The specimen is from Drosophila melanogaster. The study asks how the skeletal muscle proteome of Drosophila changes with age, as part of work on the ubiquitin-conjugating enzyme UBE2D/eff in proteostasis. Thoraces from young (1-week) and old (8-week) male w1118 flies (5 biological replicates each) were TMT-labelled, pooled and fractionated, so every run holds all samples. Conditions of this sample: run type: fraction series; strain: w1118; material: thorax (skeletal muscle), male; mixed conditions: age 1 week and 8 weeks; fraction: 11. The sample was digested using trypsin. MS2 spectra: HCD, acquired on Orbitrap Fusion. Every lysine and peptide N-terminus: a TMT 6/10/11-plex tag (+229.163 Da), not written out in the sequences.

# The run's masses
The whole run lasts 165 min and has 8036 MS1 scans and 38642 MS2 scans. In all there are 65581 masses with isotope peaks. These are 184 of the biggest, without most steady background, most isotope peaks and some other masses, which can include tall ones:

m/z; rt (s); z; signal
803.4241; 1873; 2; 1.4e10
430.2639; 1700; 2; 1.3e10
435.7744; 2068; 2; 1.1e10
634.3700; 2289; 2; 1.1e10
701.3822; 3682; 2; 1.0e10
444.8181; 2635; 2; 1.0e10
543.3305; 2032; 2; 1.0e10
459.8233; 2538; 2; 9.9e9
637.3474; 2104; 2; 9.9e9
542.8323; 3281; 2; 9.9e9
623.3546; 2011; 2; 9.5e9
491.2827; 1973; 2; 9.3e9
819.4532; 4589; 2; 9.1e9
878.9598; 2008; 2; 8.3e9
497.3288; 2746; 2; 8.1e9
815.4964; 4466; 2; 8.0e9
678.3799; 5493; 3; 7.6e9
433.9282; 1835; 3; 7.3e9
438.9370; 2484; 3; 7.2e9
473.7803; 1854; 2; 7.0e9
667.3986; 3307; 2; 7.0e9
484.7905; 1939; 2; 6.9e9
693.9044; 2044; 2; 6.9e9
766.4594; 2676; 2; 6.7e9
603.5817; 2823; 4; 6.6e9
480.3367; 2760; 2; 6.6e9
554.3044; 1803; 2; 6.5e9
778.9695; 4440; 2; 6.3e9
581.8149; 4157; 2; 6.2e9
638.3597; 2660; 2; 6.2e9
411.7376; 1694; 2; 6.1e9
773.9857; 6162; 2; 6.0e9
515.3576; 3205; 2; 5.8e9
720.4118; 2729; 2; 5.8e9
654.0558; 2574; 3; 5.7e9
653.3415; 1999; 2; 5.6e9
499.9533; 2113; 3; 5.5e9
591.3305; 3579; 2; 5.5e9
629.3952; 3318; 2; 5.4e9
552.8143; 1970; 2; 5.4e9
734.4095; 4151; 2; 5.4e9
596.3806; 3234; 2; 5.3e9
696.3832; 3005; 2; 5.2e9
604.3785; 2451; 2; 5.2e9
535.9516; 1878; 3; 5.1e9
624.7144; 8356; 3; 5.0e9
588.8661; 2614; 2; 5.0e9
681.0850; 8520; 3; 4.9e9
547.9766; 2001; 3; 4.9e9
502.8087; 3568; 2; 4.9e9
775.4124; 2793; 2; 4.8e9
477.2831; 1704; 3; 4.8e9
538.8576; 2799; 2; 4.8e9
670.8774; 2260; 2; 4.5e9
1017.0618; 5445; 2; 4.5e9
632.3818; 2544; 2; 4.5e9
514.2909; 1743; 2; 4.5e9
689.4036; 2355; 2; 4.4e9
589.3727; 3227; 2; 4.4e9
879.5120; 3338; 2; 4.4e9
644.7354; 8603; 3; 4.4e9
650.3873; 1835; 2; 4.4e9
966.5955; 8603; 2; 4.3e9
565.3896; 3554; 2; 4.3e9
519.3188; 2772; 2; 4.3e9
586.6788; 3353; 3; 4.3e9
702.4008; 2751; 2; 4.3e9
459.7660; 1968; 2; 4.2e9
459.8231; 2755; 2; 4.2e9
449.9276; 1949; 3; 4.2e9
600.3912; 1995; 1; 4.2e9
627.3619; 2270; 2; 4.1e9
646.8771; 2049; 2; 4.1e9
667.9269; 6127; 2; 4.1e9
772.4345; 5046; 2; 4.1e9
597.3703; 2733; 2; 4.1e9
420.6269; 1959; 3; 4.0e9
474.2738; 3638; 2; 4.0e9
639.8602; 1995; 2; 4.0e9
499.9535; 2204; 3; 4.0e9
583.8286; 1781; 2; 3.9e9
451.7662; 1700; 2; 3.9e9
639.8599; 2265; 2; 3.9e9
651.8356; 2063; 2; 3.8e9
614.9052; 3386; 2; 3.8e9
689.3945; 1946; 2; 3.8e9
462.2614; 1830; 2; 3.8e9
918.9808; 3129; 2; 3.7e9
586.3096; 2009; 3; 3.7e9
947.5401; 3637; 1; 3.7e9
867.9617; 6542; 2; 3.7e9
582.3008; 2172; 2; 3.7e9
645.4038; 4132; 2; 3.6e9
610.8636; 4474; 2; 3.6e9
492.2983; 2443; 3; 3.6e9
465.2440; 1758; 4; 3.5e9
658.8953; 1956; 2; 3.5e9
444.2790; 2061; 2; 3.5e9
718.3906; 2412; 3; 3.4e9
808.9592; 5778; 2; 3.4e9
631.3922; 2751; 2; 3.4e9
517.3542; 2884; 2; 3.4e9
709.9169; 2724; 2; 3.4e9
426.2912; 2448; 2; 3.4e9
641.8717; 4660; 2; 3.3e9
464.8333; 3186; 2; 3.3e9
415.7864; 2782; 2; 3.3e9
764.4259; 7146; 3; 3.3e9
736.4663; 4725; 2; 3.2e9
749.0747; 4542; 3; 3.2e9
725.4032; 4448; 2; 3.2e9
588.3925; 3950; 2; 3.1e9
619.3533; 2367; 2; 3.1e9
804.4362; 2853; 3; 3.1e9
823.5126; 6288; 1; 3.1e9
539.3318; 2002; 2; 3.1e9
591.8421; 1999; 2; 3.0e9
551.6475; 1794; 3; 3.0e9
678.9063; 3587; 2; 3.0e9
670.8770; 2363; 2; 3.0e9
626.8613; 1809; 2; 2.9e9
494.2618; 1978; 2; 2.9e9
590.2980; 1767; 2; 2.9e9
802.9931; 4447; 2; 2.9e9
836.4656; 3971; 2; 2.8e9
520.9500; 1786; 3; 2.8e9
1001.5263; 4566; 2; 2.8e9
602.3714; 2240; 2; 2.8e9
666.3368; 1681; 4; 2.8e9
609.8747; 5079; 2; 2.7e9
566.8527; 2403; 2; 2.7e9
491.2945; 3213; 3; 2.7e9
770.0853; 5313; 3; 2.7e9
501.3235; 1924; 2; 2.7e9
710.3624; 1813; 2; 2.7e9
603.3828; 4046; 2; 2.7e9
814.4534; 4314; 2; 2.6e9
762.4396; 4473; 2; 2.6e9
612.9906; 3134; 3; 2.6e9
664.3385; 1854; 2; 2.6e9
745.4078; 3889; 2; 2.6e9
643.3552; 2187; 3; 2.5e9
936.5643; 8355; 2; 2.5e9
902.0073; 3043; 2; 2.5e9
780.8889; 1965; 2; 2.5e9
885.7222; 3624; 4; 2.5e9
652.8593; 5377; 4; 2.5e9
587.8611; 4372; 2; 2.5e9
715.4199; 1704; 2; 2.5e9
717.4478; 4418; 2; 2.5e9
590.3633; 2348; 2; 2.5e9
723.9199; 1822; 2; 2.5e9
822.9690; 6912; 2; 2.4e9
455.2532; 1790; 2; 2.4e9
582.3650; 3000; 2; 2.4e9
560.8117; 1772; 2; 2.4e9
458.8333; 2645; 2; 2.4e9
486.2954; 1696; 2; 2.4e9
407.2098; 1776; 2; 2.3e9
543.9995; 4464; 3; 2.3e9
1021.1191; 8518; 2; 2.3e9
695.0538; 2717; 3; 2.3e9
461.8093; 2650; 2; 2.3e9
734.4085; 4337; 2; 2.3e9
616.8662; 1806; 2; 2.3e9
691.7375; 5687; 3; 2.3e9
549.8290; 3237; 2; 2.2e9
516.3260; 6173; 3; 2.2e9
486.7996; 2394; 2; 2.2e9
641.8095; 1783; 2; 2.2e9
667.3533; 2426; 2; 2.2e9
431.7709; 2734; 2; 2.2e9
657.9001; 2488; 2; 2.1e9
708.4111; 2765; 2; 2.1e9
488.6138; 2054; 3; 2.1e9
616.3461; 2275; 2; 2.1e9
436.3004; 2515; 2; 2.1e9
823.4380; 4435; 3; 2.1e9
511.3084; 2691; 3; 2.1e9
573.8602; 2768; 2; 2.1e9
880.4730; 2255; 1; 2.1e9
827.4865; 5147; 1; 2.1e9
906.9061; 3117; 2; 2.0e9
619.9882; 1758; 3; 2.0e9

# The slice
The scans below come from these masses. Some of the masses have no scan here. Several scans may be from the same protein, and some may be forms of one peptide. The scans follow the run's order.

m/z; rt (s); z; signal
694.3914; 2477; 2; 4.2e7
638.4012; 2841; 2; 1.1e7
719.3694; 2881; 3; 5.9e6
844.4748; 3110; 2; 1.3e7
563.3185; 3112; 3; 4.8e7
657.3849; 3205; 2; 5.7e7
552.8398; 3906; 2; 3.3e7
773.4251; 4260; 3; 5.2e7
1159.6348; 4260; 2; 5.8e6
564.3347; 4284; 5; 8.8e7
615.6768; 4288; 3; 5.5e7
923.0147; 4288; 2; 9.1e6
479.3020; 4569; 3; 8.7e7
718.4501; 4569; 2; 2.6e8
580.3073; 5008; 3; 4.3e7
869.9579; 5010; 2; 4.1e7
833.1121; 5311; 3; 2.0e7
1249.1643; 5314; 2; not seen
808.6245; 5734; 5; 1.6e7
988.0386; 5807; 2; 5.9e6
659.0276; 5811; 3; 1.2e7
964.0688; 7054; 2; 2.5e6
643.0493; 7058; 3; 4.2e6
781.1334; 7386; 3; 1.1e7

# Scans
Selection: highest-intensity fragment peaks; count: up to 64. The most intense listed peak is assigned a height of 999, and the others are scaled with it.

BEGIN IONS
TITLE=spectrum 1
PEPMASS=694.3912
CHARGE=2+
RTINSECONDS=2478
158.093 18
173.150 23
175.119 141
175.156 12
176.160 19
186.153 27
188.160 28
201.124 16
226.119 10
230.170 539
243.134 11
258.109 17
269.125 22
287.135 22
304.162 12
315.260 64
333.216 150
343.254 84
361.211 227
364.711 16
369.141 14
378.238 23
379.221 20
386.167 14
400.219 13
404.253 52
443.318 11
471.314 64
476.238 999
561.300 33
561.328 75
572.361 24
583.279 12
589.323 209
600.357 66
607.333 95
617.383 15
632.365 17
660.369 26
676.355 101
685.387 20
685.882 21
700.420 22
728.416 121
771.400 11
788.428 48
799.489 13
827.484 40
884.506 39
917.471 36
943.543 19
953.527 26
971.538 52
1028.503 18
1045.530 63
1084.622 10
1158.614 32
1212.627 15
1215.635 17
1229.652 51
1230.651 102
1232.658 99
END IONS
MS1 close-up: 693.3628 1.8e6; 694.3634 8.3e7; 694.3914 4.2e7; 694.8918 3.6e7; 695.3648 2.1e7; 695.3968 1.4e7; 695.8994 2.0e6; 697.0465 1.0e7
Matched peaks:
175.119  y1 +R
304.162  y2 +E
561.300  y5 +GSL
660.369  y6 +V
788.428  y7 +Q
917.471  y8 +E
1045.530  y9 +Q
343.254  b1 +L
471.314  b2 +Q
600.357  b3 +E
728.416  b4 +Q
827.484  b5 +V
884.506  b6 +G
971.538  b7 +S
1084.622  b8 +L
158.093  y1-NH3
287.135  y2-NH3
400.219  y3-NH3
771.400  y7-NH3
1028.503  y9-NH3
953.527  b7-H2O
315.260  a1
443.318  a2
572.361  a3
700.420  a4
799.489  a5
943.543  a7
685.387  precursor-H2O++
685.882  precursor-NH3++
386.167  QEQ internal
230.170  whole tag
Candidates:
1) LQEQVGSLER (confidence 0.99)

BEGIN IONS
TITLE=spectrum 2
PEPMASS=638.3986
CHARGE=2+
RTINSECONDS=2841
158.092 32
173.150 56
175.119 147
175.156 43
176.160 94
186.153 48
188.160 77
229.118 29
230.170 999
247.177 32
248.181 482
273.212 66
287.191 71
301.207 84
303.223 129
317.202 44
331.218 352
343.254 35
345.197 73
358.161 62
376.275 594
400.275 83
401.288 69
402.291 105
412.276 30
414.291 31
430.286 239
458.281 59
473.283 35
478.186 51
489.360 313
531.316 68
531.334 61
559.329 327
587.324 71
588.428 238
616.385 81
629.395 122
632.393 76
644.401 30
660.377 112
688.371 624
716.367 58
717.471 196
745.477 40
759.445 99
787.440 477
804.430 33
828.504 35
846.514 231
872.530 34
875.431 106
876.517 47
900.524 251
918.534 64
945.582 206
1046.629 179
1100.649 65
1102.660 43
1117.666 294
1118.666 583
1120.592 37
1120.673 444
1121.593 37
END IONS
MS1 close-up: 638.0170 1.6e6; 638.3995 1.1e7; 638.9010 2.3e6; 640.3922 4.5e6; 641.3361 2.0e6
Matched peaks:
376.275  y1 +K
489.360  y2 +I
588.428  y3 +V
717.471  y4 +E
846.514  y5 +E
945.582  y6 +V
331.218  b1 +T
430.286  b2 +V
559.329  b3 +E
688.371  b4 +E
787.440  b5 +V
900.524  b6 +I
828.504  y5-H2O
412.276  b2-H2O
303.223  a1
402.291  a2
531.334  a3
660.377  a4
759.445  a5
872.530  a6
629.395  precursor-H2O++
229.118  VE internal
358.161  VEE internal
230.170  whole tag
Candidates:
1) TVEEVIK (confidence 0.99)

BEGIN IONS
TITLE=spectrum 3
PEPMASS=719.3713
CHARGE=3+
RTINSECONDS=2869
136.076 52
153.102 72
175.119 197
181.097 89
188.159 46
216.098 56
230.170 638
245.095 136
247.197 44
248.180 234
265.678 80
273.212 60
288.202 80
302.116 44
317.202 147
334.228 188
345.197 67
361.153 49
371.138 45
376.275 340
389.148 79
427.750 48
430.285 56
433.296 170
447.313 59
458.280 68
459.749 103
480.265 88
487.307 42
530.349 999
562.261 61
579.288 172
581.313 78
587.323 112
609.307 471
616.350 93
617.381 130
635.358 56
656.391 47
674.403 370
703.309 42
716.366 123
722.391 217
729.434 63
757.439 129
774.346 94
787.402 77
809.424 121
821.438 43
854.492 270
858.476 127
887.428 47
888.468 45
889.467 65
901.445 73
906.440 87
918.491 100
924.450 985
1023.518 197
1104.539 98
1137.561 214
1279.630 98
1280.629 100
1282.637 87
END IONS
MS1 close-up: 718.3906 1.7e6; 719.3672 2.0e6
Matched peaks:
376.275  y1 +K
433.296  y2 +G
530.349  y3 +P
265.678  y3++
617.381  y4 +S
674.403  y5 +G
821.438  y6 +M[+15.9949]
918.491  y7 +P
459.749  y7++
317.202  b1 +S
480.265  b2 +Y
609.307  b3 +E
722.391  b4 +L
809.424  b5 +S
924.450  b6 +D
1023.518  b7 +V
1137.561  b8 +N
656.391  y5-H2O
757.439  y6-CH4SO
854.492  y7-CH4SO
427.750  y7-CH4SO++
906.440  b6-H2O
581.313  a3
216.098  NT internal
245.095  PM[+15.9949] internal
302.116  PM[+15.9949]G internal
389.148  PM[+15.9949]GS internal
136.076  imm. Y
230.170  whole tag
Candidates:
1) SYELSDVNTPM[+15.9949]GSPGK (confidence 0.99)

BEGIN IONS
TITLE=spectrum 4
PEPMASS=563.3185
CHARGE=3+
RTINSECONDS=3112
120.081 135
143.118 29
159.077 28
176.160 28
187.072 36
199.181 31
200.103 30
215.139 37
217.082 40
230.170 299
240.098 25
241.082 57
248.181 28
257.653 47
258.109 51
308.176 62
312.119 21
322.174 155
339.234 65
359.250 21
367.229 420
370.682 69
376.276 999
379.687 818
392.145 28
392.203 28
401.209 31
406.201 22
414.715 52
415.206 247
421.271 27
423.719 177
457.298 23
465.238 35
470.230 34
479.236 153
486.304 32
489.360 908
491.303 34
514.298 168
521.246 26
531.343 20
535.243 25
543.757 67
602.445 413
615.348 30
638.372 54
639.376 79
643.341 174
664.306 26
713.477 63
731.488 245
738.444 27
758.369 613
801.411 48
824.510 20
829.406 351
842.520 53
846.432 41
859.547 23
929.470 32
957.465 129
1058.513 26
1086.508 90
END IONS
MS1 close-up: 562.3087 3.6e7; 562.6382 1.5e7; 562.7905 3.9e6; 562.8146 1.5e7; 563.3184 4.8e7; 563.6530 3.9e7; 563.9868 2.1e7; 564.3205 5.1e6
Matched peaks:
376.276  y1 +K
489.360  y2 +I
602.445  y3 +L
731.488  y4 +E
859.547  y5 +Q
367.229  b1 +H
514.298  b2 +F
257.653  b2++
643.341  b3 +E
322.174  b3++
758.369  b4 +D
379.687  b4++
829.406  b5 +A
415.206  b5++
957.465  b6 +Q
479.236  b6++
1086.508  b7 +E
543.757  b7++
359.250  y1-NH3
713.477  y4-H2O
842.520  y5-NH3
421.271  y5-H2O++
370.682  b4-H2O++
406.201  b5-H2O++
470.230  b6-H2O++
535.243  b7-NH3++
339.234  a1
486.304  a2
615.348  a3
801.411  a5
929.470  a6
1058.513  a7
159.077  DA-CO internal
187.072  DA internal
200.103  AQ internal
240.098  QE-H2O internal
258.109  QE internal
392.145  FED internal
120.081  imm. F
230.170  whole tag
Candidates:
1) HFEDAQELIK (confidence 0.99)

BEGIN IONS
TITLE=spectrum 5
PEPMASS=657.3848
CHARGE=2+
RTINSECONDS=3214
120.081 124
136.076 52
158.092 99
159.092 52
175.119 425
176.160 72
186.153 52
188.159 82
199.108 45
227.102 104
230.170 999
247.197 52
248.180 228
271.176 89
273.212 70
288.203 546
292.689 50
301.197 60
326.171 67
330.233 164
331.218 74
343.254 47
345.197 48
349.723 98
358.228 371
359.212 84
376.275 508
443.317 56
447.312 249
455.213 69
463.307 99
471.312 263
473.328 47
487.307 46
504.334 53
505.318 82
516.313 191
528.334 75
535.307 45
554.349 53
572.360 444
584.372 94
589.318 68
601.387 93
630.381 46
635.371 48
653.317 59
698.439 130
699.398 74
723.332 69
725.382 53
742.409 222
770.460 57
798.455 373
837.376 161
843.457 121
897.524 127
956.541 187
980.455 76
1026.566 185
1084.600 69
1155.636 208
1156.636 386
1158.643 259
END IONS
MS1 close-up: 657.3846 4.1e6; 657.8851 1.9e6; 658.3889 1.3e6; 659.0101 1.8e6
Matched peaks:
175.119  y1 +R
288.203  y2 +L
516.313  y4 +VE
742.409  y6 +PE
843.457  y7 +T
956.541  y8 +L
358.228  b1 +Q
471.312  b2 +L
572.360  b3 +T
798.455  b5 +PE
897.524  b6 +V
1026.566  b7 +E
158.092  y1-NH3
271.176  y2-NH3
725.382  y6-NH3
554.349  b3-H2O
330.233  a1
443.317  a2
770.460  a5
199.108  TP internal
227.102  PE internal
326.171  PEV internal
455.213  PEVE internal
230.170  whole tag
Candidates:
1) QLTPEVELR (confidence 0.99)

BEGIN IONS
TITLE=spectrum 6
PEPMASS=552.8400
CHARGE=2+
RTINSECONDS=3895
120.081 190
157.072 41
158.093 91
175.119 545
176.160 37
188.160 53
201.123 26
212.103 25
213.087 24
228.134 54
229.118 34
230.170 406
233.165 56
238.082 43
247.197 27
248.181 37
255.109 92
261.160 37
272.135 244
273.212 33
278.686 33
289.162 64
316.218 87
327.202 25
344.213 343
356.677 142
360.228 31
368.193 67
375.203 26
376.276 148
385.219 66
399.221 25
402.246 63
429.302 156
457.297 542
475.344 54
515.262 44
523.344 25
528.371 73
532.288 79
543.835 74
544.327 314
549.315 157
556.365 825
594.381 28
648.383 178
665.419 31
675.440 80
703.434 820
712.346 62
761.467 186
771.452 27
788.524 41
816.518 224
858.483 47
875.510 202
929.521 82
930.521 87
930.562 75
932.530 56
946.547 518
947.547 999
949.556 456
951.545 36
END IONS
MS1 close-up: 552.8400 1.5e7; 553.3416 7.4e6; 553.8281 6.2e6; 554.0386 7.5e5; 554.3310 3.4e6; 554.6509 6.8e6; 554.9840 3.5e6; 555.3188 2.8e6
Matched peaks:
175.119  y1 +R
289.162  y2 +N
402.246  y3 +L
549.315  y4 +F
648.383  y5 +V
761.467  y6 +L
344.213  b1 +N
457.297  b2 +L
556.365  b3 +V
703.434  b4 +F
816.518  b5 +L
930.562  b6 +N
158.093  y1-NH3
272.135  y2-NH3
385.219  y3-NH3
532.288  y4-NH3
316.218  a1
429.302  a2
528.371  a3
675.440  a4
788.524  a5
543.835  precursor-H2O++
544.327  precursor-NH3++
228.134  LN internal
233.165  FL-CO internal
261.160  FL internal
360.228  LVF internal
375.203  FLN internal
120.081  imm. F
230.170  whole tag
Candidates:
1) NLVFLNR (confidence 0.99)

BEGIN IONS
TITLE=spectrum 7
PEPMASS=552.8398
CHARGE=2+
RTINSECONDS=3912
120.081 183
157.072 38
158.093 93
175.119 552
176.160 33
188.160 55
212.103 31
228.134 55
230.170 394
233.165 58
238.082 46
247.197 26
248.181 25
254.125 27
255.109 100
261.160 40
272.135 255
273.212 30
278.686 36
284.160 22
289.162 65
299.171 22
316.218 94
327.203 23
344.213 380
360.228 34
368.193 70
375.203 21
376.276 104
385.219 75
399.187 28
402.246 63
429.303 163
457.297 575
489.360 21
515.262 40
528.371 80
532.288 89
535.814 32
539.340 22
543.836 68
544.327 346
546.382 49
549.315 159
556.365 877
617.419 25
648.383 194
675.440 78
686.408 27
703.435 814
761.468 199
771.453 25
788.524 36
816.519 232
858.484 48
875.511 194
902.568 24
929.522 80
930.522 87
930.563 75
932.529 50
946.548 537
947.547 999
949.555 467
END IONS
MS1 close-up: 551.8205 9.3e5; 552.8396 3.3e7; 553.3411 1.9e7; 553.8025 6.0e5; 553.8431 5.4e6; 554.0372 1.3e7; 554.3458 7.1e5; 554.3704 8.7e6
Same precursor as scan 6 and at about the same time. The peaks in common include scan 6's b5, b6, y1, y2, y3, y4, y5 and y6.
Matched peaks:
175.119  y1 +R
289.162  y2 +N
402.246  y3 +L
549.315  y4 +F
648.383  y5 +V
761.468  y6 +L
344.213  b1 +N
457.297  b2 +L
556.365  b3 +V
703.435  b4 +F
816.519  b5 +L
930.563  b6 +N
158.093  y1-NH3
272.135  y2-NH3
385.219  y3-NH3
532.288  y4-NH3
539.340  b3-NH3
686.408  b4-NH3
316.218  a1
429.303  a2
528.371  a3
675.440  a4
788.524  a5
902.568  a6
543.836  precursor-H2O++
544.327  precursor-NH3++
228.134  LN internal
233.165  FL-CO internal
261.160  FL internal
360.228  LVF internal
375.203  FLN internal
120.081  imm. F
230.170  whole tag
Candidates:
1) NLVFLNR (confidence 0.99)

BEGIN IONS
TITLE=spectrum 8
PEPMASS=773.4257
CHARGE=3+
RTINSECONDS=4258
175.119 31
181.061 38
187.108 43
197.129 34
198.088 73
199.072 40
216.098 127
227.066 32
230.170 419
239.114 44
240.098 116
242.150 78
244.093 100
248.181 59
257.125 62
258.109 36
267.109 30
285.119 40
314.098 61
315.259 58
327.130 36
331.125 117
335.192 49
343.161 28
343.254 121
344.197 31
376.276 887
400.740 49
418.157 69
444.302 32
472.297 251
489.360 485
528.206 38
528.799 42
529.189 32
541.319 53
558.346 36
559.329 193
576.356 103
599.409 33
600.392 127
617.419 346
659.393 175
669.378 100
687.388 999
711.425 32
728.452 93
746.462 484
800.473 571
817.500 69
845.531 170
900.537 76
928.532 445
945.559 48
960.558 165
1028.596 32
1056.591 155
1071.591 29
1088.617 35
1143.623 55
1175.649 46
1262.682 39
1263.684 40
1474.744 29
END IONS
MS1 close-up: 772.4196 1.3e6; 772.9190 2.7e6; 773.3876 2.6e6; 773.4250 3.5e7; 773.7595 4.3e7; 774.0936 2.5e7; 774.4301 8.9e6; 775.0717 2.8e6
Matched peaks:
376.276  y1 +K
489.360  y2 +L
617.419  y3 +Q
746.462  y4 +E
845.531  y5 +V
960.558  y6 +D
1088.617  y7 +Q
1175.649  y8 +S
1262.682  y9 +S
343.254  b1 +L
472.297  b2 +E
559.329  b3 +S
687.388  b4 +Q
800.473  b5 +L
928.532  b6 +Q
1056.591  b7 +Q
1143.623  b8 +S
599.409  y3-H2O
600.392  y3-NH3
728.452  y4-H2O
1071.591  y7-NH3
541.319  b3-H2O
669.378  b4-H2O
315.259  a1
444.302  a2
659.393  a4
900.537  a6
1028.596  a7
198.088  SQ-H2O internal
216.098  SQ internal
240.098  EQ-H2O internal
242.150  QL internal
244.093  QD internal
257.125  QQ internal
258.109  EQ internal
331.125  SQD internal
343.161  QDV internal
418.157  SSQD internal
230.170  whole tag
1263.684  y9 isotope
Candidates:
1) LESQLQQSSQDVEQLK (confidence 0.99)

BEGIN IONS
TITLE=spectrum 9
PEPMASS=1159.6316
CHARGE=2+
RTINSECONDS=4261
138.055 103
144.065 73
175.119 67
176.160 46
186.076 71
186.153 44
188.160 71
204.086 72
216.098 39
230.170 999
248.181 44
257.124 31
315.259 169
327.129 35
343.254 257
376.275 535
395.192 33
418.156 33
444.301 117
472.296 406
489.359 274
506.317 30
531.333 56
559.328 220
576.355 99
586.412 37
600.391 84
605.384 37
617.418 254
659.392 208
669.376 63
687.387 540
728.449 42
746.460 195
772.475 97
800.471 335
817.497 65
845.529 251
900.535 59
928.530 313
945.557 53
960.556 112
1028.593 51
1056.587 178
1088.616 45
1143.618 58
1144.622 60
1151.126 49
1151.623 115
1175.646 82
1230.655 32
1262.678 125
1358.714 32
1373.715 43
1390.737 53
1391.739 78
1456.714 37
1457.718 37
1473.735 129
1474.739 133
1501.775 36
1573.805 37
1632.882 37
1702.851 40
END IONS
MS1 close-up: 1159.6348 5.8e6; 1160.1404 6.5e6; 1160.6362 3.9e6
Same neutral mass as scan 8, in a different charge state and at about the same time. Shared peaks include scan 8's y2, y3, y4, y5, y6, y7, y8 and y9.
Matched peaks:
376.275  y1 +K
489.359  y2 +L
617.418  y3 +Q
746.460  y4 +E
845.529  y5 +V
960.556  y6 +D
1088.616  y7 +Q
1175.646  y8 +S
1262.678  y9 +S
1390.737  y10 +Q
343.254  b1 +L
472.296  b2 +E
559.328  b3 +S
687.387  b4 +Q
800.471  b5 +L
928.530  b6 +Q
1056.587  b7 +Q
1143.618  b8 +S
1230.655  b9 +S
1358.714  b10 +Q
1473.735  b11 +D
600.391  y3-NH3
728.449  y4-H2O
1373.715  y10-NH3
1501.775  y11-NH3
669.376  b4-H2O
1456.714  b11-NH3
315.259  a1
444.301  a2
531.333  a3
659.392  a4
772.475  a5
900.535  a6
1028.593  a7
1151.126  precursor-NH3++
216.098  SQ internal
257.124  QQ internal
418.156  SSQD internal
230.170  whole tag
1144.622  b8 isotope
1151.623  precursor-NH3++ isotope
1391.739  y10 isotope
1457.718  b11-NH3 isotope
1474.739  b11 isotope
Candidates:
1) LESQLQQSSQDVEQLK (confidence 0.99)

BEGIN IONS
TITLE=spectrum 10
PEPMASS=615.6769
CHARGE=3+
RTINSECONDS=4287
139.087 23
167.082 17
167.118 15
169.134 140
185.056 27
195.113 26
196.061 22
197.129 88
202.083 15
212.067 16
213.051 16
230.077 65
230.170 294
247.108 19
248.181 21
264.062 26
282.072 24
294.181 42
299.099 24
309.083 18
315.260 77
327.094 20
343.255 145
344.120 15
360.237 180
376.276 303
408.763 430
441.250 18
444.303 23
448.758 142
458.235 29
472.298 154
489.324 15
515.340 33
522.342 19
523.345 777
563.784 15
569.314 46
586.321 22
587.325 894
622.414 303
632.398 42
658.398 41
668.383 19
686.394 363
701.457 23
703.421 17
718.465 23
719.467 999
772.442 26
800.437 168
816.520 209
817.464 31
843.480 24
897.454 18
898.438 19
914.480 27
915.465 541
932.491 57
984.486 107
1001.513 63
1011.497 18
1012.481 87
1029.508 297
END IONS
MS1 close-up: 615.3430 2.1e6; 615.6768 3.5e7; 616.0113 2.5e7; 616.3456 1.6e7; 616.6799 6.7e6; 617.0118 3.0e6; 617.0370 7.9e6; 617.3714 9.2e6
Matched peaks:
376.276  y1 +K
523.345  y2 +F
622.414  y3 +V
719.467  y4 +P
360.237  y4++
816.520  y5 +P
408.763  y5++
343.255  b1 +I
472.298  b2 +E
587.325  b3 +D
686.394  b4 +V
800.437  b5 +N
915.465  b6 +D
1029.508  b7 +N
701.457  y4-H2O
569.314  b3-H2O
668.383  b4-H2O
897.454  b6-H2O
898.438  b6-NH3
1011.497  b7-H2O
1012.481  b7-NH3
315.260  a1
444.303  a2
658.398  a4
772.442  a5
1001.513  a7
167.118  PP-CO internal
169.134  PV-CO internal
195.113  PP internal
197.129  PV internal
202.083  ND-CO internal
230.077  ND internal
294.181  PPV internal
344.120  NDN internal
441.250  PPVF internal
230.170  whole tag
Candidates:
1) IEDVNDNPPVFK (confidence 0.99)

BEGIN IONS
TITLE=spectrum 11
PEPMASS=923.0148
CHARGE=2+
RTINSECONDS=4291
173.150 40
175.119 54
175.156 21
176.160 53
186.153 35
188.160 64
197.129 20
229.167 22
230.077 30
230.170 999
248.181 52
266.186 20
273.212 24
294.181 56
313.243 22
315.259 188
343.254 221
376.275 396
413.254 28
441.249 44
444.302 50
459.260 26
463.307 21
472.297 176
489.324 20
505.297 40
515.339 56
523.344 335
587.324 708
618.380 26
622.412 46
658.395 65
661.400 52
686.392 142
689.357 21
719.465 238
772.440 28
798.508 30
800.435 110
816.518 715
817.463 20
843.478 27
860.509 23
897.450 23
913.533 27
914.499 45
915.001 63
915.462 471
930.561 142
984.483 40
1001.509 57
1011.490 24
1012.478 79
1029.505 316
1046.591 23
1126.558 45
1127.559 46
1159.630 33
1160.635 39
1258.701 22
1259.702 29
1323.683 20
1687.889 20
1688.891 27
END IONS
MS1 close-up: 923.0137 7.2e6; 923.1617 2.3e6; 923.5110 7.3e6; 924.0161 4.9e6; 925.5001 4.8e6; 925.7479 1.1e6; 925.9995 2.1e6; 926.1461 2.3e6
The same neutral mass as scan 10, in a different charge state and at about the same time. Shared peaks include scan 10's b5, b6, b7, y1, y2, y3, y4 and y5.
Matched peaks:
376.275  y1 +K
523.344  y2 +F
622.412  y3 +V
719.465  y4 +P
816.518  y5 +P
930.561  y6 +N
1159.630  y8 +ND
1258.701  y9 +V
343.254  b1 +I
472.297  b2 +E
587.324  b3 +D
686.392  b4 +V
800.435  b5 +N
915.462  b6 +D
1029.505  b7 +N
1126.558  b8 +P
913.533  y6-NH3
897.450  b6-H2O
1011.490  b7-H2O
1012.478  b7-NH3
315.259  a1
444.302  a2
658.395  a4
772.440  a5
1001.509  a7
914.499  precursor-NH3++
197.129  PV internal
230.077  ND internal
294.181  PPV internal
441.249  PPVF internal
230.170  whole tag
915.001  precursor-NH3++ isotope
1127.559  b8 isotope
1160.635  y8 isotope
1259.702  y9 isotope
Candidates:
1) IEDVNDNPPVFK (confidence 0.99)

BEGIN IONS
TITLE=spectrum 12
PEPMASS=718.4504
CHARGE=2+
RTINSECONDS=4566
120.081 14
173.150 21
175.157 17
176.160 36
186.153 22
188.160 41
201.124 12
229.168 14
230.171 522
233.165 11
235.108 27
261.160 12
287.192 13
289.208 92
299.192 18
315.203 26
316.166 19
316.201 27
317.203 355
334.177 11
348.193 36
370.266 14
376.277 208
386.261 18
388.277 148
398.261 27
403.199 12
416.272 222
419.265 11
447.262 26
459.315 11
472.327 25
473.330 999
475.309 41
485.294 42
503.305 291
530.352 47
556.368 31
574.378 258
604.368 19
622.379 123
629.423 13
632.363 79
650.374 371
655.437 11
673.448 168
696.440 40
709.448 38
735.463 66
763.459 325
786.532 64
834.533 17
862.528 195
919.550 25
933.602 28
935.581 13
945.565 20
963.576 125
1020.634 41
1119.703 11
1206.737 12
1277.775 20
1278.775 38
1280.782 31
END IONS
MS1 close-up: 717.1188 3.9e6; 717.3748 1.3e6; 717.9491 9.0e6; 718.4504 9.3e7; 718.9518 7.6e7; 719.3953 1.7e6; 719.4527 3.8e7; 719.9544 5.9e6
Matched peaks:
376.277  y1 +K
473.330  y2 +P
574.378  y3 +T
673.448  y4 +V
786.532  y5 +I
933.602  y6 +F
1020.634  y7 +S
1119.703  y8 +V
317.203  b1 +S
416.272  b2 +V
503.305  b3 +S
650.374  b4 +F
763.459  b5 +I
862.528  b6 +V
963.576  b7 +T
556.368  y3-H2O
655.437  y4-H2O
398.261  b2-H2O
485.294  b3-H2O
632.363  b4-H2O
945.565  b7-H2O
289.208  a1
388.277  a2
475.309  a3
622.379  a4
735.463  a5
834.533  a6
935.581  a7
709.448  precursor-H2O++
201.124  VT internal
233.165  FI-CO internal
235.108  SF internal
261.160  FI internal
316.166  VSF-H2O internal
334.177  VSF internal
348.193  SFI internal
447.262  VSFI internal
120.081  imm. F
230.171  whole tag
Candidates:
1) SVSFIVTPK (confidence 0.99)

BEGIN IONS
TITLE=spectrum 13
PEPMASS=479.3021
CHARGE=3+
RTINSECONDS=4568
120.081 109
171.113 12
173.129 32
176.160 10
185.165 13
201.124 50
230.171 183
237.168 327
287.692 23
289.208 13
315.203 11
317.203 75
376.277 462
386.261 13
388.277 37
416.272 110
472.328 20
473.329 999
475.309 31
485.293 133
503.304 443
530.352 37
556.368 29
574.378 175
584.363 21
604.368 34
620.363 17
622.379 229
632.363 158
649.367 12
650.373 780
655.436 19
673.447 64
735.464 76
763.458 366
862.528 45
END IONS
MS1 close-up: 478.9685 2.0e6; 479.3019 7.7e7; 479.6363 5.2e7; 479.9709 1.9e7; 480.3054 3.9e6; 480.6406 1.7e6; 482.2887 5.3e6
The same neutral mass as scan 12, at another charge and at about the same time. Recurring here: that scan's b3, b4, b5, b6, y1, y2, y3 and y4.
Matched peaks:
376.277  y1 +K
473.329  y2 +P
237.168  y2++
574.378  y3 +T
287.692  y3++
673.447  y4 +V
317.203  b1 +S
416.272  b2 +V
503.304  b3 +S
650.373  b4 +F
763.458  b5 +I
862.528  b6 +V
556.368  y3-H2O
655.436  y4-H2O
485.293  b3-H2O
632.363  b4-H2O
289.208  a1
388.277  a2
475.309  a3
622.379  a4
735.464  a5
173.129  VT-CO internal
201.124  VT internal
120.081  imm. F
230.171  whole tag
Candidates:
1) SVSFIVTPK (confidence 0.99)

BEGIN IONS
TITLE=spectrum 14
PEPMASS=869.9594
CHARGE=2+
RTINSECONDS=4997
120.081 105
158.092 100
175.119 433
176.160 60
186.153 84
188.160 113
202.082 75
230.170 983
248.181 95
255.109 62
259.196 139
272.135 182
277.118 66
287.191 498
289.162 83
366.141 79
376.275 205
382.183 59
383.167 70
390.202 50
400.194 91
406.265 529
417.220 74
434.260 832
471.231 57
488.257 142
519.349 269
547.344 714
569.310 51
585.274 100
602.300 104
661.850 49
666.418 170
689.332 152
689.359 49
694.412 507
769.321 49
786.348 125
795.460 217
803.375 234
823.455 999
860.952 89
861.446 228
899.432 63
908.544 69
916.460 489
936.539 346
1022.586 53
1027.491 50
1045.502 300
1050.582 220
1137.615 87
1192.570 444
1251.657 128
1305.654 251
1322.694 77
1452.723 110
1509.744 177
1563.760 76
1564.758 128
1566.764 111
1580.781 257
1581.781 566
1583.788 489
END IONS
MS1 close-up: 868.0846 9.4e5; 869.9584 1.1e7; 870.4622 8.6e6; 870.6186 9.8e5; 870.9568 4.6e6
Matched peaks:
175.119  y1 +R
289.162  y2 +N
417.220  y3 +Q
488.257  y4 +A
602.300  y5 +N
689.332  y6 +S
803.375  y7 +N
916.460  y8 +L
1045.502  y9 +E
1192.570  y10 +F
1305.654  y11 +L
1452.723  y12 +F
287.191  b1 +G
434.260  b2 +F
547.344  b3 +L
694.412  b4 +F
823.455  b5 +E
936.539  b6 +L
1050.582  b7 +N
1137.615  b8 +S
1251.657  b9 +N
1322.694  b10 +A
158.092  y1-NH3
272.135  y2-NH3
400.194  y3-NH3
471.231  y4-NH3
585.274  y5-NH3
786.348  y7-NH3
899.432  y8-NH3
1027.491  y9-H2O
259.196  a1
406.265  a2
519.349  a3
666.418  a4
795.460  a5
908.544  a6
1022.586  a7
860.952  precursor-H2O++
861.446  precursor-NH3++
202.082  NS internal
277.118  FE internal
390.202  LFE internal
120.081  imm. F
230.170  whole tag
Candidates:
1) GFLFELNSNAQNR (confidence 0.99)

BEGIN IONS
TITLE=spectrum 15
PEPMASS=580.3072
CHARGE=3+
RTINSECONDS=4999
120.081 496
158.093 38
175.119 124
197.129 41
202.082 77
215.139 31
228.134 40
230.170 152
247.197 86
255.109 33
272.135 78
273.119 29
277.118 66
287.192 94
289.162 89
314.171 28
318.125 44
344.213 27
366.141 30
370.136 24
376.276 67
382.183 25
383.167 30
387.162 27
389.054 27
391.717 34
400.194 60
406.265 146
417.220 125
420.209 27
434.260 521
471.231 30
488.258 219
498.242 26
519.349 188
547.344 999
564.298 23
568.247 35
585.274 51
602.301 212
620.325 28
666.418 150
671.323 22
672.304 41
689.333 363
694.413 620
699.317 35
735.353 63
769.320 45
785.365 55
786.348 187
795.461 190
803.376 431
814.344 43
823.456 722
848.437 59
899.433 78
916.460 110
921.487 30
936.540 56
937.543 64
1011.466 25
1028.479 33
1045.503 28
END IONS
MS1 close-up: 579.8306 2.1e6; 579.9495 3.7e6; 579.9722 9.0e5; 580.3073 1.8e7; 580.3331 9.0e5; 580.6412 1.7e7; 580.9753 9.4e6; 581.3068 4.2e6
Same neutral mass as scan 14, in a different charge state and at about the same time. The peaks in common include scan 14's y2, y3, y4, y5, y6, y7, y8 and y9.
Matched peaks:
175.119  y1 +R
289.162  y2 +N
417.220  y3 +Q
488.258  y4 +A
602.301  y5 +N
689.333  y6 +S
803.376  y7 +N
916.460  y8 +L
1045.503  y9 +E
287.192  b1 +G
434.260  b2 +F
547.344  b3 +L
694.413  b4 +F
823.456  b5 +E
936.540  b6 +L
158.093  y1-NH3
272.135  y2-NH3
400.194  y3-NH3
471.231  y4-NH3
585.274  y5-NH3
671.323  y6-H2O
672.304  y6-NH3
785.365  y7-H2O
786.348  y7-NH3
899.433  y8-NH3
1028.479  y9-NH3
406.265  a2
519.349  a3
666.418  a4
795.461  a5
202.082  NS internal
228.134  LN internal
255.109  SNA-H2O internal
273.119  SNA internal
277.118  FE internal
387.162  NSNA internal
120.081  imm. F
230.170  whole tag
937.543  b6 isotope
Candidates:
1) GFLFELNSNAQNR (confidence 0.99)

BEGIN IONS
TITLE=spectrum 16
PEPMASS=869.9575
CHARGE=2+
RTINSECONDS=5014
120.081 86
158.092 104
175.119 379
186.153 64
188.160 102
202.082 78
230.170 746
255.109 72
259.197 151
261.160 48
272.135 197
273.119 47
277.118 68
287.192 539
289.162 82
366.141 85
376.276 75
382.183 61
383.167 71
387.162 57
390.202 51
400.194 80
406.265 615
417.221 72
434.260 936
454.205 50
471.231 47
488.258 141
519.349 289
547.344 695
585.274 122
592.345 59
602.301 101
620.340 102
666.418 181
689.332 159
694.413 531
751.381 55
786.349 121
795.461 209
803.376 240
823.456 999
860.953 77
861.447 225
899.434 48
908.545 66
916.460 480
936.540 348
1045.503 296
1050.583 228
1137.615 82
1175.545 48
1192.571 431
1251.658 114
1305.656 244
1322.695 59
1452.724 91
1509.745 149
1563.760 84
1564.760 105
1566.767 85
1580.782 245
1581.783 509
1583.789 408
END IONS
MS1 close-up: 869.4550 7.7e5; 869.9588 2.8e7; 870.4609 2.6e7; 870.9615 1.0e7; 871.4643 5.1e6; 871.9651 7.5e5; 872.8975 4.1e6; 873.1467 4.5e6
Same neutral mass as scan 15, at another charge and at about the same time. Recurring here: scan 15's y2, y3, y4, y5, y6, y7, y8 and y9.
Matched peaks:
175.119  y1 +R
289.162  y2 +N
417.221  y3 +Q
488.258  y4 +A
602.301  y5 +N
689.332  y6 +S
803.376  y7 +N
916.460  y8 +L
1045.503  y9 +E
1192.571  y10 +F
1305.656  y11 +L
1452.724  y12 +F
287.192  b1 +G
434.260  b2 +F
547.344  b3 +L
694.413  b4 +F
823.456  b5 +E
936.540  b6 +L
1050.583  b7 +N
1137.615  b8 +S
1251.658  b9 +N
1322.695  b10 +A
158.092  y1-NH3
272.135  y2-NH3
400.194  y3-NH3
471.231  y4-NH3
585.274  y5-NH3
786.349  y7-NH3
899.434  y8-NH3
1175.545  y10-NH3
259.197  a1
406.265  a2
519.349  a3
666.418  a4
795.461  a5
908.545  a6
860.953  precursor-H2O++
861.447  precursor-NH3++
202.082  NS internal
255.109  SNA-H2O internal
261.160  FL internal
273.119  SNA internal
277.118  FE internal
387.162  NSNA internal
390.202  LFE internal
120.081  imm. F
230.170  whole tag
Candidates:
1) GFLFELNSNAQNR (confidence 0.99)

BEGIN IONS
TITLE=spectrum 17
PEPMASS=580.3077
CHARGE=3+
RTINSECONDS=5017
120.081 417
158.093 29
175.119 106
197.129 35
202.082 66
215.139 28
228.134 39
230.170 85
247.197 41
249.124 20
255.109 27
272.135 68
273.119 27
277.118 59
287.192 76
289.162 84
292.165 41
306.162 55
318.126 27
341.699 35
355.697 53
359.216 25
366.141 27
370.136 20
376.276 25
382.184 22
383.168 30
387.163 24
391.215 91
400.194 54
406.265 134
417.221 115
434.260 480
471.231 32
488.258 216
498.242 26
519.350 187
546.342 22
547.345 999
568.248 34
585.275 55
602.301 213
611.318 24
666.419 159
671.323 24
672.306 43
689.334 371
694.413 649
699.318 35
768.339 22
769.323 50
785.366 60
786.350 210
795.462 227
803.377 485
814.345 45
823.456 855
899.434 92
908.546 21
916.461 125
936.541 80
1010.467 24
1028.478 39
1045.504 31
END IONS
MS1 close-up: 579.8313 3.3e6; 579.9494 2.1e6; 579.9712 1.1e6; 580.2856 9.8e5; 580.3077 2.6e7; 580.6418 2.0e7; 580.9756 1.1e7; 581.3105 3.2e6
Same neutral mass as scan 16, in a different charge state and at about the same time. Recurring here: that scan's y2, y3, y4, y5, y6, y7, y8 and y9.
Matched peaks:
175.119  y1 +R
289.162  y2 +N
417.221  y3 +Q
488.258  y4 +A
602.301  y5 +N
689.334  y6 +S
803.377  y7 +N
916.461  y8 +L
1045.504  y9 +E
287.192  b1 +G
434.260  b2 +F
547.345  b3 +L
694.413  b4 +F
823.456  b5 +E
936.541  b6 +L
158.093  y1-NH3
272.135  y2-NH3
400.194  y3-NH3
471.231  y4-NH3
585.275  y5-NH3
671.323  y6-H2O
672.306  y6-NH3
785.366  y7-H2O
786.350  y7-NH3
899.434  y8-NH3
1028.478  y9-NH3
406.265  a2
519.350  a3
666.419  a4
795.462  a5
908.546  a6
202.082  NS internal
228.134  LN internal
249.124  FE-CO internal
255.109  SNA-H2O internal
273.119  SNA internal
277.118  FE internal
387.163  NSNA internal
120.081  imm. F
230.170  whole tag
Candidates:
1) GFLFELNSNAQNR (confidence 0.99)

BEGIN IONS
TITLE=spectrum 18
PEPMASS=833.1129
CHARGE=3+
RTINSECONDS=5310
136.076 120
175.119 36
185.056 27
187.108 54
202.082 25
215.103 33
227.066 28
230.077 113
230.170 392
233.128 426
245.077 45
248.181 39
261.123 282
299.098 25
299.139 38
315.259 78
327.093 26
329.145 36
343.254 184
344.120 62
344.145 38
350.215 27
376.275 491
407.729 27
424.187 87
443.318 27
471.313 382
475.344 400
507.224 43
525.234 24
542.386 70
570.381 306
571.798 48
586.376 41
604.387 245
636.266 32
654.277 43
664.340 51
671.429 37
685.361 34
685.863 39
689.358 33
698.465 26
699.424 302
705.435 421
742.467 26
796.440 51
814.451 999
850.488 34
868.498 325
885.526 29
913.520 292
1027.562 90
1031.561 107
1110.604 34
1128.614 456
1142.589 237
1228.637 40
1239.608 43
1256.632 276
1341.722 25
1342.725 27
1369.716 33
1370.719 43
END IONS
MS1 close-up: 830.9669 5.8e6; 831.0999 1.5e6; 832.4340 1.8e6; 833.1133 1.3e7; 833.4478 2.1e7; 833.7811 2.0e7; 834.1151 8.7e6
Matched peaks:
376.275  y1 +K
475.344  y2 +V
604.387  y3 +E
705.435  y4 +T
868.498  y5 +Y
1031.561  y6 +Y
1128.614  y7 +P
343.254  b1 +I
471.313  b2 +Q
570.381  b3 +V
699.424  b4 +E
814.451  b5 +D
913.520  b6 +V
1027.562  b7 +N
1142.589  b8 +D
1256.632  b9 +N
1369.716  b10 +I
586.376  y3-H2O
850.488  y5-H2O
1110.604  y7-H2O
796.440  b5-H2O
1239.608  b9-NH3
315.259  a1
443.318  a2
542.386  a3
671.429  a4
885.526  a6
1228.637  a9
1341.722  a10
187.108  DV-CO internal
202.082  ND-CO internal
215.103  DV internal
227.066  ED-H2O internal
230.077  ND internal
233.128  PY-CO internal
245.077  ED internal
261.123  PY internal
329.145  DVN internal
344.120  NDN internal
344.145  VED internal
424.187  PYY internal
525.234  PYYT internal
654.277  PYYTE internal
136.076  imm. Y
230.170  whole tag
1342.725  a10 isotope
1370.719  b10 isotope
Candidates:
1) IQVEDVNDNIPYYTEVK (confidence 0.99)

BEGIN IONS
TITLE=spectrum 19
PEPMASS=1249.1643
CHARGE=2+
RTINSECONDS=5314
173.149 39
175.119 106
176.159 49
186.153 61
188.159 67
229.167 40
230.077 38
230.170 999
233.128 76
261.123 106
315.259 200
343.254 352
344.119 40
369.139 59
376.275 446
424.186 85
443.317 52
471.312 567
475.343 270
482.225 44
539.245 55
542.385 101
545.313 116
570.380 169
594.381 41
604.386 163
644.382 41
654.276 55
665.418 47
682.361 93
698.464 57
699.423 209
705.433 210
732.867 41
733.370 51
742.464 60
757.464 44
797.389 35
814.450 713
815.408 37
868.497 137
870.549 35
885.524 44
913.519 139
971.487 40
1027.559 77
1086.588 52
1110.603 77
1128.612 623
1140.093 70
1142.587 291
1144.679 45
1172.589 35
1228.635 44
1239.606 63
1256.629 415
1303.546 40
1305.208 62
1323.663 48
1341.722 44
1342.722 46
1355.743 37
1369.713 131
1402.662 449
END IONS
Same neutral mass as scan 18, at another charge and at about the same time. Recurring here: that scan's b9, b10, y1, y2, y3, y4, y5 and y7.
Matched peaks:
376.275  y1 +K
475.343  y2 +V
604.386  y3 +E
705.433  y4 +T
868.497  y5 +Y
1128.612  y7 +PY
1355.743  y9 +NI
343.254  b1 +I
471.312  b2 +Q
570.380  b3 +V
699.423  b4 +E
814.450  b5 +D
913.519  b6 +V
1027.559  b7 +N
1142.587  b8 +D
1256.629  b9 +N
1369.713  b10 +I
1110.603  y7-H2O
1239.606  b9-NH3
315.259  a1
443.317  a2
542.385  a3
885.524  a6
1228.635  a9
1341.722  a10
230.077  ND internal
233.128  PY-CO internal
261.123  PY internal
344.119  NDN internal
424.186  PYY internal
654.276  PYYTE internal
230.170  whole tag
1342.722  a10 isotope
Candidates:
1) IQVEDVNDNIPYYTEVK (confidence 0.99)

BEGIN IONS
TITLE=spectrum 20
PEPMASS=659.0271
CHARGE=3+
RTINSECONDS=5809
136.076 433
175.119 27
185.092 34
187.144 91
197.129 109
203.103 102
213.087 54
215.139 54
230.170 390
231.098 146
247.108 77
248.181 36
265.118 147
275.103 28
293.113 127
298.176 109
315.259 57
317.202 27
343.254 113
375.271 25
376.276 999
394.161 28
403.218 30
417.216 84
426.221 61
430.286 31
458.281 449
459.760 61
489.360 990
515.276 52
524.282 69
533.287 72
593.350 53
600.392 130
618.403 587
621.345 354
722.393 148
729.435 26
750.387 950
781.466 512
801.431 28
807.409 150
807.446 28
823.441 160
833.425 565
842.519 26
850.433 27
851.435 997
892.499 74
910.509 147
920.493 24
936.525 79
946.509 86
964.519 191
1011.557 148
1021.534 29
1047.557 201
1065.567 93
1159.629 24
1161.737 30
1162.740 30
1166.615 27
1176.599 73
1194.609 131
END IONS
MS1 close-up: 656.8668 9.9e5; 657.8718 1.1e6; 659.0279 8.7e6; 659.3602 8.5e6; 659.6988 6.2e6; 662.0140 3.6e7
Matched peaks:
376.276  y1 +K
489.360  y2 +L
618.403  y3 +E
781.466  y4 +Y
910.509  y5 +E
1011.557  y6 +T
343.254  b1 +L
458.281  b2 +D
621.345  b3 +Y
750.387  b4 +E
851.435  b5 +T
964.519  b6 +I
1065.567  b7 +T
1194.609  b8 +E
600.392  y3-H2O
892.499  y5-H2O
833.425  b5-H2O
946.509  b6-H2O
1047.557  b7-H2O
1176.599  b8-H2O
315.259  a1
430.286  a2
593.350  a3
722.393  a4
823.441  a5
936.525  a6
1166.615  a8
187.144  TI-CO internal
197.129  TI-H2O internal
203.103  ET-CO internal
213.087  ET-H2O internal
215.139  TI internal
231.098  ET internal
265.118  YE-CO internal
275.103  YE-H2O internal
293.113  YE internal
394.161  YET internal
136.076  imm. Y
230.170  whole tag
Candidates:
1) LDYETITEYELK (confidence 0.99)

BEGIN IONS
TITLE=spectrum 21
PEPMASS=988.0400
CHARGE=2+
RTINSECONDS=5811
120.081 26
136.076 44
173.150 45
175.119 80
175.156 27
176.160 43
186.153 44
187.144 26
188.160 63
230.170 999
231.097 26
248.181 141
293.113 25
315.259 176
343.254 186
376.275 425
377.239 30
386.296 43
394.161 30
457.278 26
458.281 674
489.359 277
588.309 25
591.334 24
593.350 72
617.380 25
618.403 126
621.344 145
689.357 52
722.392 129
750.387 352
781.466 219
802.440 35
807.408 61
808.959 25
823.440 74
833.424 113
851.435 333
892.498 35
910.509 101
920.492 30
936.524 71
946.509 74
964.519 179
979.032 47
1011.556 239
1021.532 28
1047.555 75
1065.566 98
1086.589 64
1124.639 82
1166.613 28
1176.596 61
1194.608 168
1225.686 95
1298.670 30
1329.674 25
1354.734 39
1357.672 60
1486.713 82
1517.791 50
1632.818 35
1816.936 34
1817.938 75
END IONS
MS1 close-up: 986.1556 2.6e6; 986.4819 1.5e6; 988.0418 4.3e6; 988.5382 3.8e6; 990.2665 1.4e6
Same neutral mass as scan 20, at another charge and at about the same time. Recurring here: scan 20's b7, b8, y1, y2, y3, y4, y5 and y6.
Matched peaks:
376.275  y1 +K
489.359  y2 +L
618.403  y3 +E
781.466  y4 +Y
910.509  y5 +E
1011.556  y6 +T
1124.639  y7 +I
1225.686  y8 +T
1354.734  y9 +E
1517.791  y10 +Y
1632.818  y11 +D
343.254  b1 +L
458.281  b2 +D
621.344  b3 +Y
750.387  b4 +E
851.435  b5 +T
964.519  b6 +I
1065.566  b7 +T
1194.608  b8 +E
1357.672  b9 +Y
1486.713  b10 +E
892.498  y5-H2O
833.424  b5-H2O
946.509  b6-H2O
1047.555  b7-H2O
1176.596  b8-H2O
315.259  a1
593.350  a3
722.392  a4
823.440  a5
936.524  a6
1166.613  a8
1329.674  a9
979.032  precursor-H2O++
231.097  ET internal
293.113  YE internal
394.161  YET internal
136.076  imm. Y
230.170  whole tag
Candidates:
1) LDYETITEYELK (confidence 0.99)

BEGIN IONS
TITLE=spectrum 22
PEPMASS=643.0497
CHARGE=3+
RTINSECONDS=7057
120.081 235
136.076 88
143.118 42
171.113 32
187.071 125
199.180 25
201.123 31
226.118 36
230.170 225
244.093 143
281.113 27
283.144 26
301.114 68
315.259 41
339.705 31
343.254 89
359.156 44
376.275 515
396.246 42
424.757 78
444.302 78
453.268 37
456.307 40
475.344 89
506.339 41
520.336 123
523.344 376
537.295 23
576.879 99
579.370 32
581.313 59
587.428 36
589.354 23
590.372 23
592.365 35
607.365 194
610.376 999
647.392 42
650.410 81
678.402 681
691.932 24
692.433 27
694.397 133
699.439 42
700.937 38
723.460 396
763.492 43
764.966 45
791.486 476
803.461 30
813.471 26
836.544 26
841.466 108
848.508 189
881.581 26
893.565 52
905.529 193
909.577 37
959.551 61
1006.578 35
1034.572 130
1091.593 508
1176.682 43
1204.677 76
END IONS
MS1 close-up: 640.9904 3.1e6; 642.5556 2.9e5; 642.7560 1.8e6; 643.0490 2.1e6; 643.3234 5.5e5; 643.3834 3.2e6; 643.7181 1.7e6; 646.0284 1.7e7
Matched peaks:
376.275  y1 +K
523.344  y2 +F
610.376  y3 +S
723.460  y4 +I
836.544  y5 +L
893.565  y6 +G
343.254  b1 +I
444.302  b2 +T
607.365  b3 +Y
678.402  b4 +A
791.486  b5 +I
848.508  b6 +G
905.529  b7 +G
1034.572  b8 +E
1091.593  b9 +G
1204.677  b10 +L
592.365  y3-H2O
589.354  b3-H2O
315.259  a1
579.370  a3
650.410  a4
763.492  a5
1006.578  a8
1176.682  a10
143.118  IG-CO internal
171.113  IG internal
187.071  GE internal
201.123  IS internal
244.093  GGE internal
301.114  GGEG internal
120.081  imm. F
136.076  imm. Y
230.170  whole tag
Candidates:
1) ITYAIGGEGLISFK (confidence 0.99)

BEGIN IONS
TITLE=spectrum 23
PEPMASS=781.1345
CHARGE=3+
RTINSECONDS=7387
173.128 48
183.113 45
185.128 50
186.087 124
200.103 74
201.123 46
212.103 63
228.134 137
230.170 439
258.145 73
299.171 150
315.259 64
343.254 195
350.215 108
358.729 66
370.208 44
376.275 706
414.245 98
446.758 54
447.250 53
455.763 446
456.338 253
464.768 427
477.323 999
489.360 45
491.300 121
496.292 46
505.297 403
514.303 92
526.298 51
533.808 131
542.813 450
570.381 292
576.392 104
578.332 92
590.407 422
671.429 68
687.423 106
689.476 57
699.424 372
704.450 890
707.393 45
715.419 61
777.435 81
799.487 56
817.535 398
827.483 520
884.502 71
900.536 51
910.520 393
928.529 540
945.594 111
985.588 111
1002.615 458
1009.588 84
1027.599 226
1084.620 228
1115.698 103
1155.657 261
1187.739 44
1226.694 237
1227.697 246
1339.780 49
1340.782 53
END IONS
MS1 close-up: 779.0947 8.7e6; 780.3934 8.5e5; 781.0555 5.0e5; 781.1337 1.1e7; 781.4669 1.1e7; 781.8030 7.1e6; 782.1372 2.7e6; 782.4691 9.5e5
Matched peaks:
376.275  y1 +K
477.323  y2 +T
590.407  y3 +L
704.450  y4 +N
817.535  y5 +L
945.594  y6 +Q
1002.615  y7 +G
1115.698  y8 +L
343.254  b1 +L
456.338  b2 +I
570.381  b3 +N
699.424  b4 +E
827.483  b5 +Q
928.529  b6 +T
1027.599  b7 +V
1084.620  b8 +G
1155.657  b9 +A
1226.694  b10 +A
1339.780  b11 +L
687.423  y4-NH3
985.588  y7-NH3
910.520  b6-H2O
1009.588  b7-H2O
315.259  a1
671.429  a4
799.487  a5
900.536  a6
173.128  TV-CO internal
183.113  TV-H2O internal
185.128  AL internal
186.087  GQ internal
200.103  GAA internal
201.123  TV internal
228.134  IN internal
258.145  TVG internal
299.171  LGQ internal
370.208  ALGQ internal
230.170  whole tag
1227.697  b10 isotope
1340.782  b11 isotope
Candidates:
1) LINEQTVGAALGQLNLTK (confidence 0.99)

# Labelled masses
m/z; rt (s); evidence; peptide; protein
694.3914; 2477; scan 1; LQEQVGSLER; Tango1
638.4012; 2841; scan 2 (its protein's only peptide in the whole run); TVEEVIK; Unc-76 (rests on one peptide)
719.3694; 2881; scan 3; SYELSDVNTPM[+15.9949]GSPGK; Tep3
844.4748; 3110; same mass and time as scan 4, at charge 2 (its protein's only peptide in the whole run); HFEDAQELIK; exo84-RA (rests on one peptide)
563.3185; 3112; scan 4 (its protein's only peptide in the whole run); HFEDAQELIK; exo84-RA (rests on one peptide)
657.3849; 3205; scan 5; QLTPEVELR; Tep3
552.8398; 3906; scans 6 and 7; NLVFLNR; RH51491p (Q6NR65)
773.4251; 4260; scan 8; LESQLQQSSQDVEQLK; Tango1
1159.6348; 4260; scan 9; LESQLQQSSQDVEQLK; Tango1
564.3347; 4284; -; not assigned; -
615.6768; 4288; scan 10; IEDVNDNPPVFK; shg
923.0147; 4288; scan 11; IEDVNDNPPVFK; shg
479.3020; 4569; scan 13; SVSFIVTPK; Tep3
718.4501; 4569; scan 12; SVSFIVTPK; Tep3
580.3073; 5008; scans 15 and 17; GFLFELNSNAQNR; Tep3
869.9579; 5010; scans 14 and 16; GFLFELNSNAQNR; Tep3
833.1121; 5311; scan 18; IQVEDVNDNIPYYTEVK; shg
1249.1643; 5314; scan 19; IQVEDVNDNIPYYTEVK; shg
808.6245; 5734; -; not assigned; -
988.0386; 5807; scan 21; LDYETITEYELK; shg
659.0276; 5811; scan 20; LDYETITEYELK; shg
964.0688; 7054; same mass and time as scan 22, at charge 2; ITYAIGGEGLISFK; Tango1
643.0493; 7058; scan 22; ITYAIGGEGLISFK; Tango1
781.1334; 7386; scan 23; LINEQTVGAALGQLNLTK; RH51491p (Q6NR65)

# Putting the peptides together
- Scans 1, 8, 9 and 22: 3 peptides of Transport and Golgi organization protein 1 (Tango1, Q9VMA7). These scans cover residues 59-72, 889-898 and 1103-1118 of its 1430 residues.
- Scans 3, 5, 12, 13, 14, 15, 16 and 17: 4 peptides of TEP1-F (Tep3, Q9VLY7). These scans cover residues 595-610, 827-835, 873-885 and 952-960 of its 1469 residues.
- Scans 6, 7 and 23: 2 peptides of RH51491p (CG9511, Q6NR65). These scans cover residues 110-116 and 155-172 of its 401 residues.
- Scans 10, 11, 18, 19, 20 and 21: 3 peptides of DE-cadherin (shg, Q24298). These scans cover residues 400-416, 584-595 and 613-624 of its 1507 residues.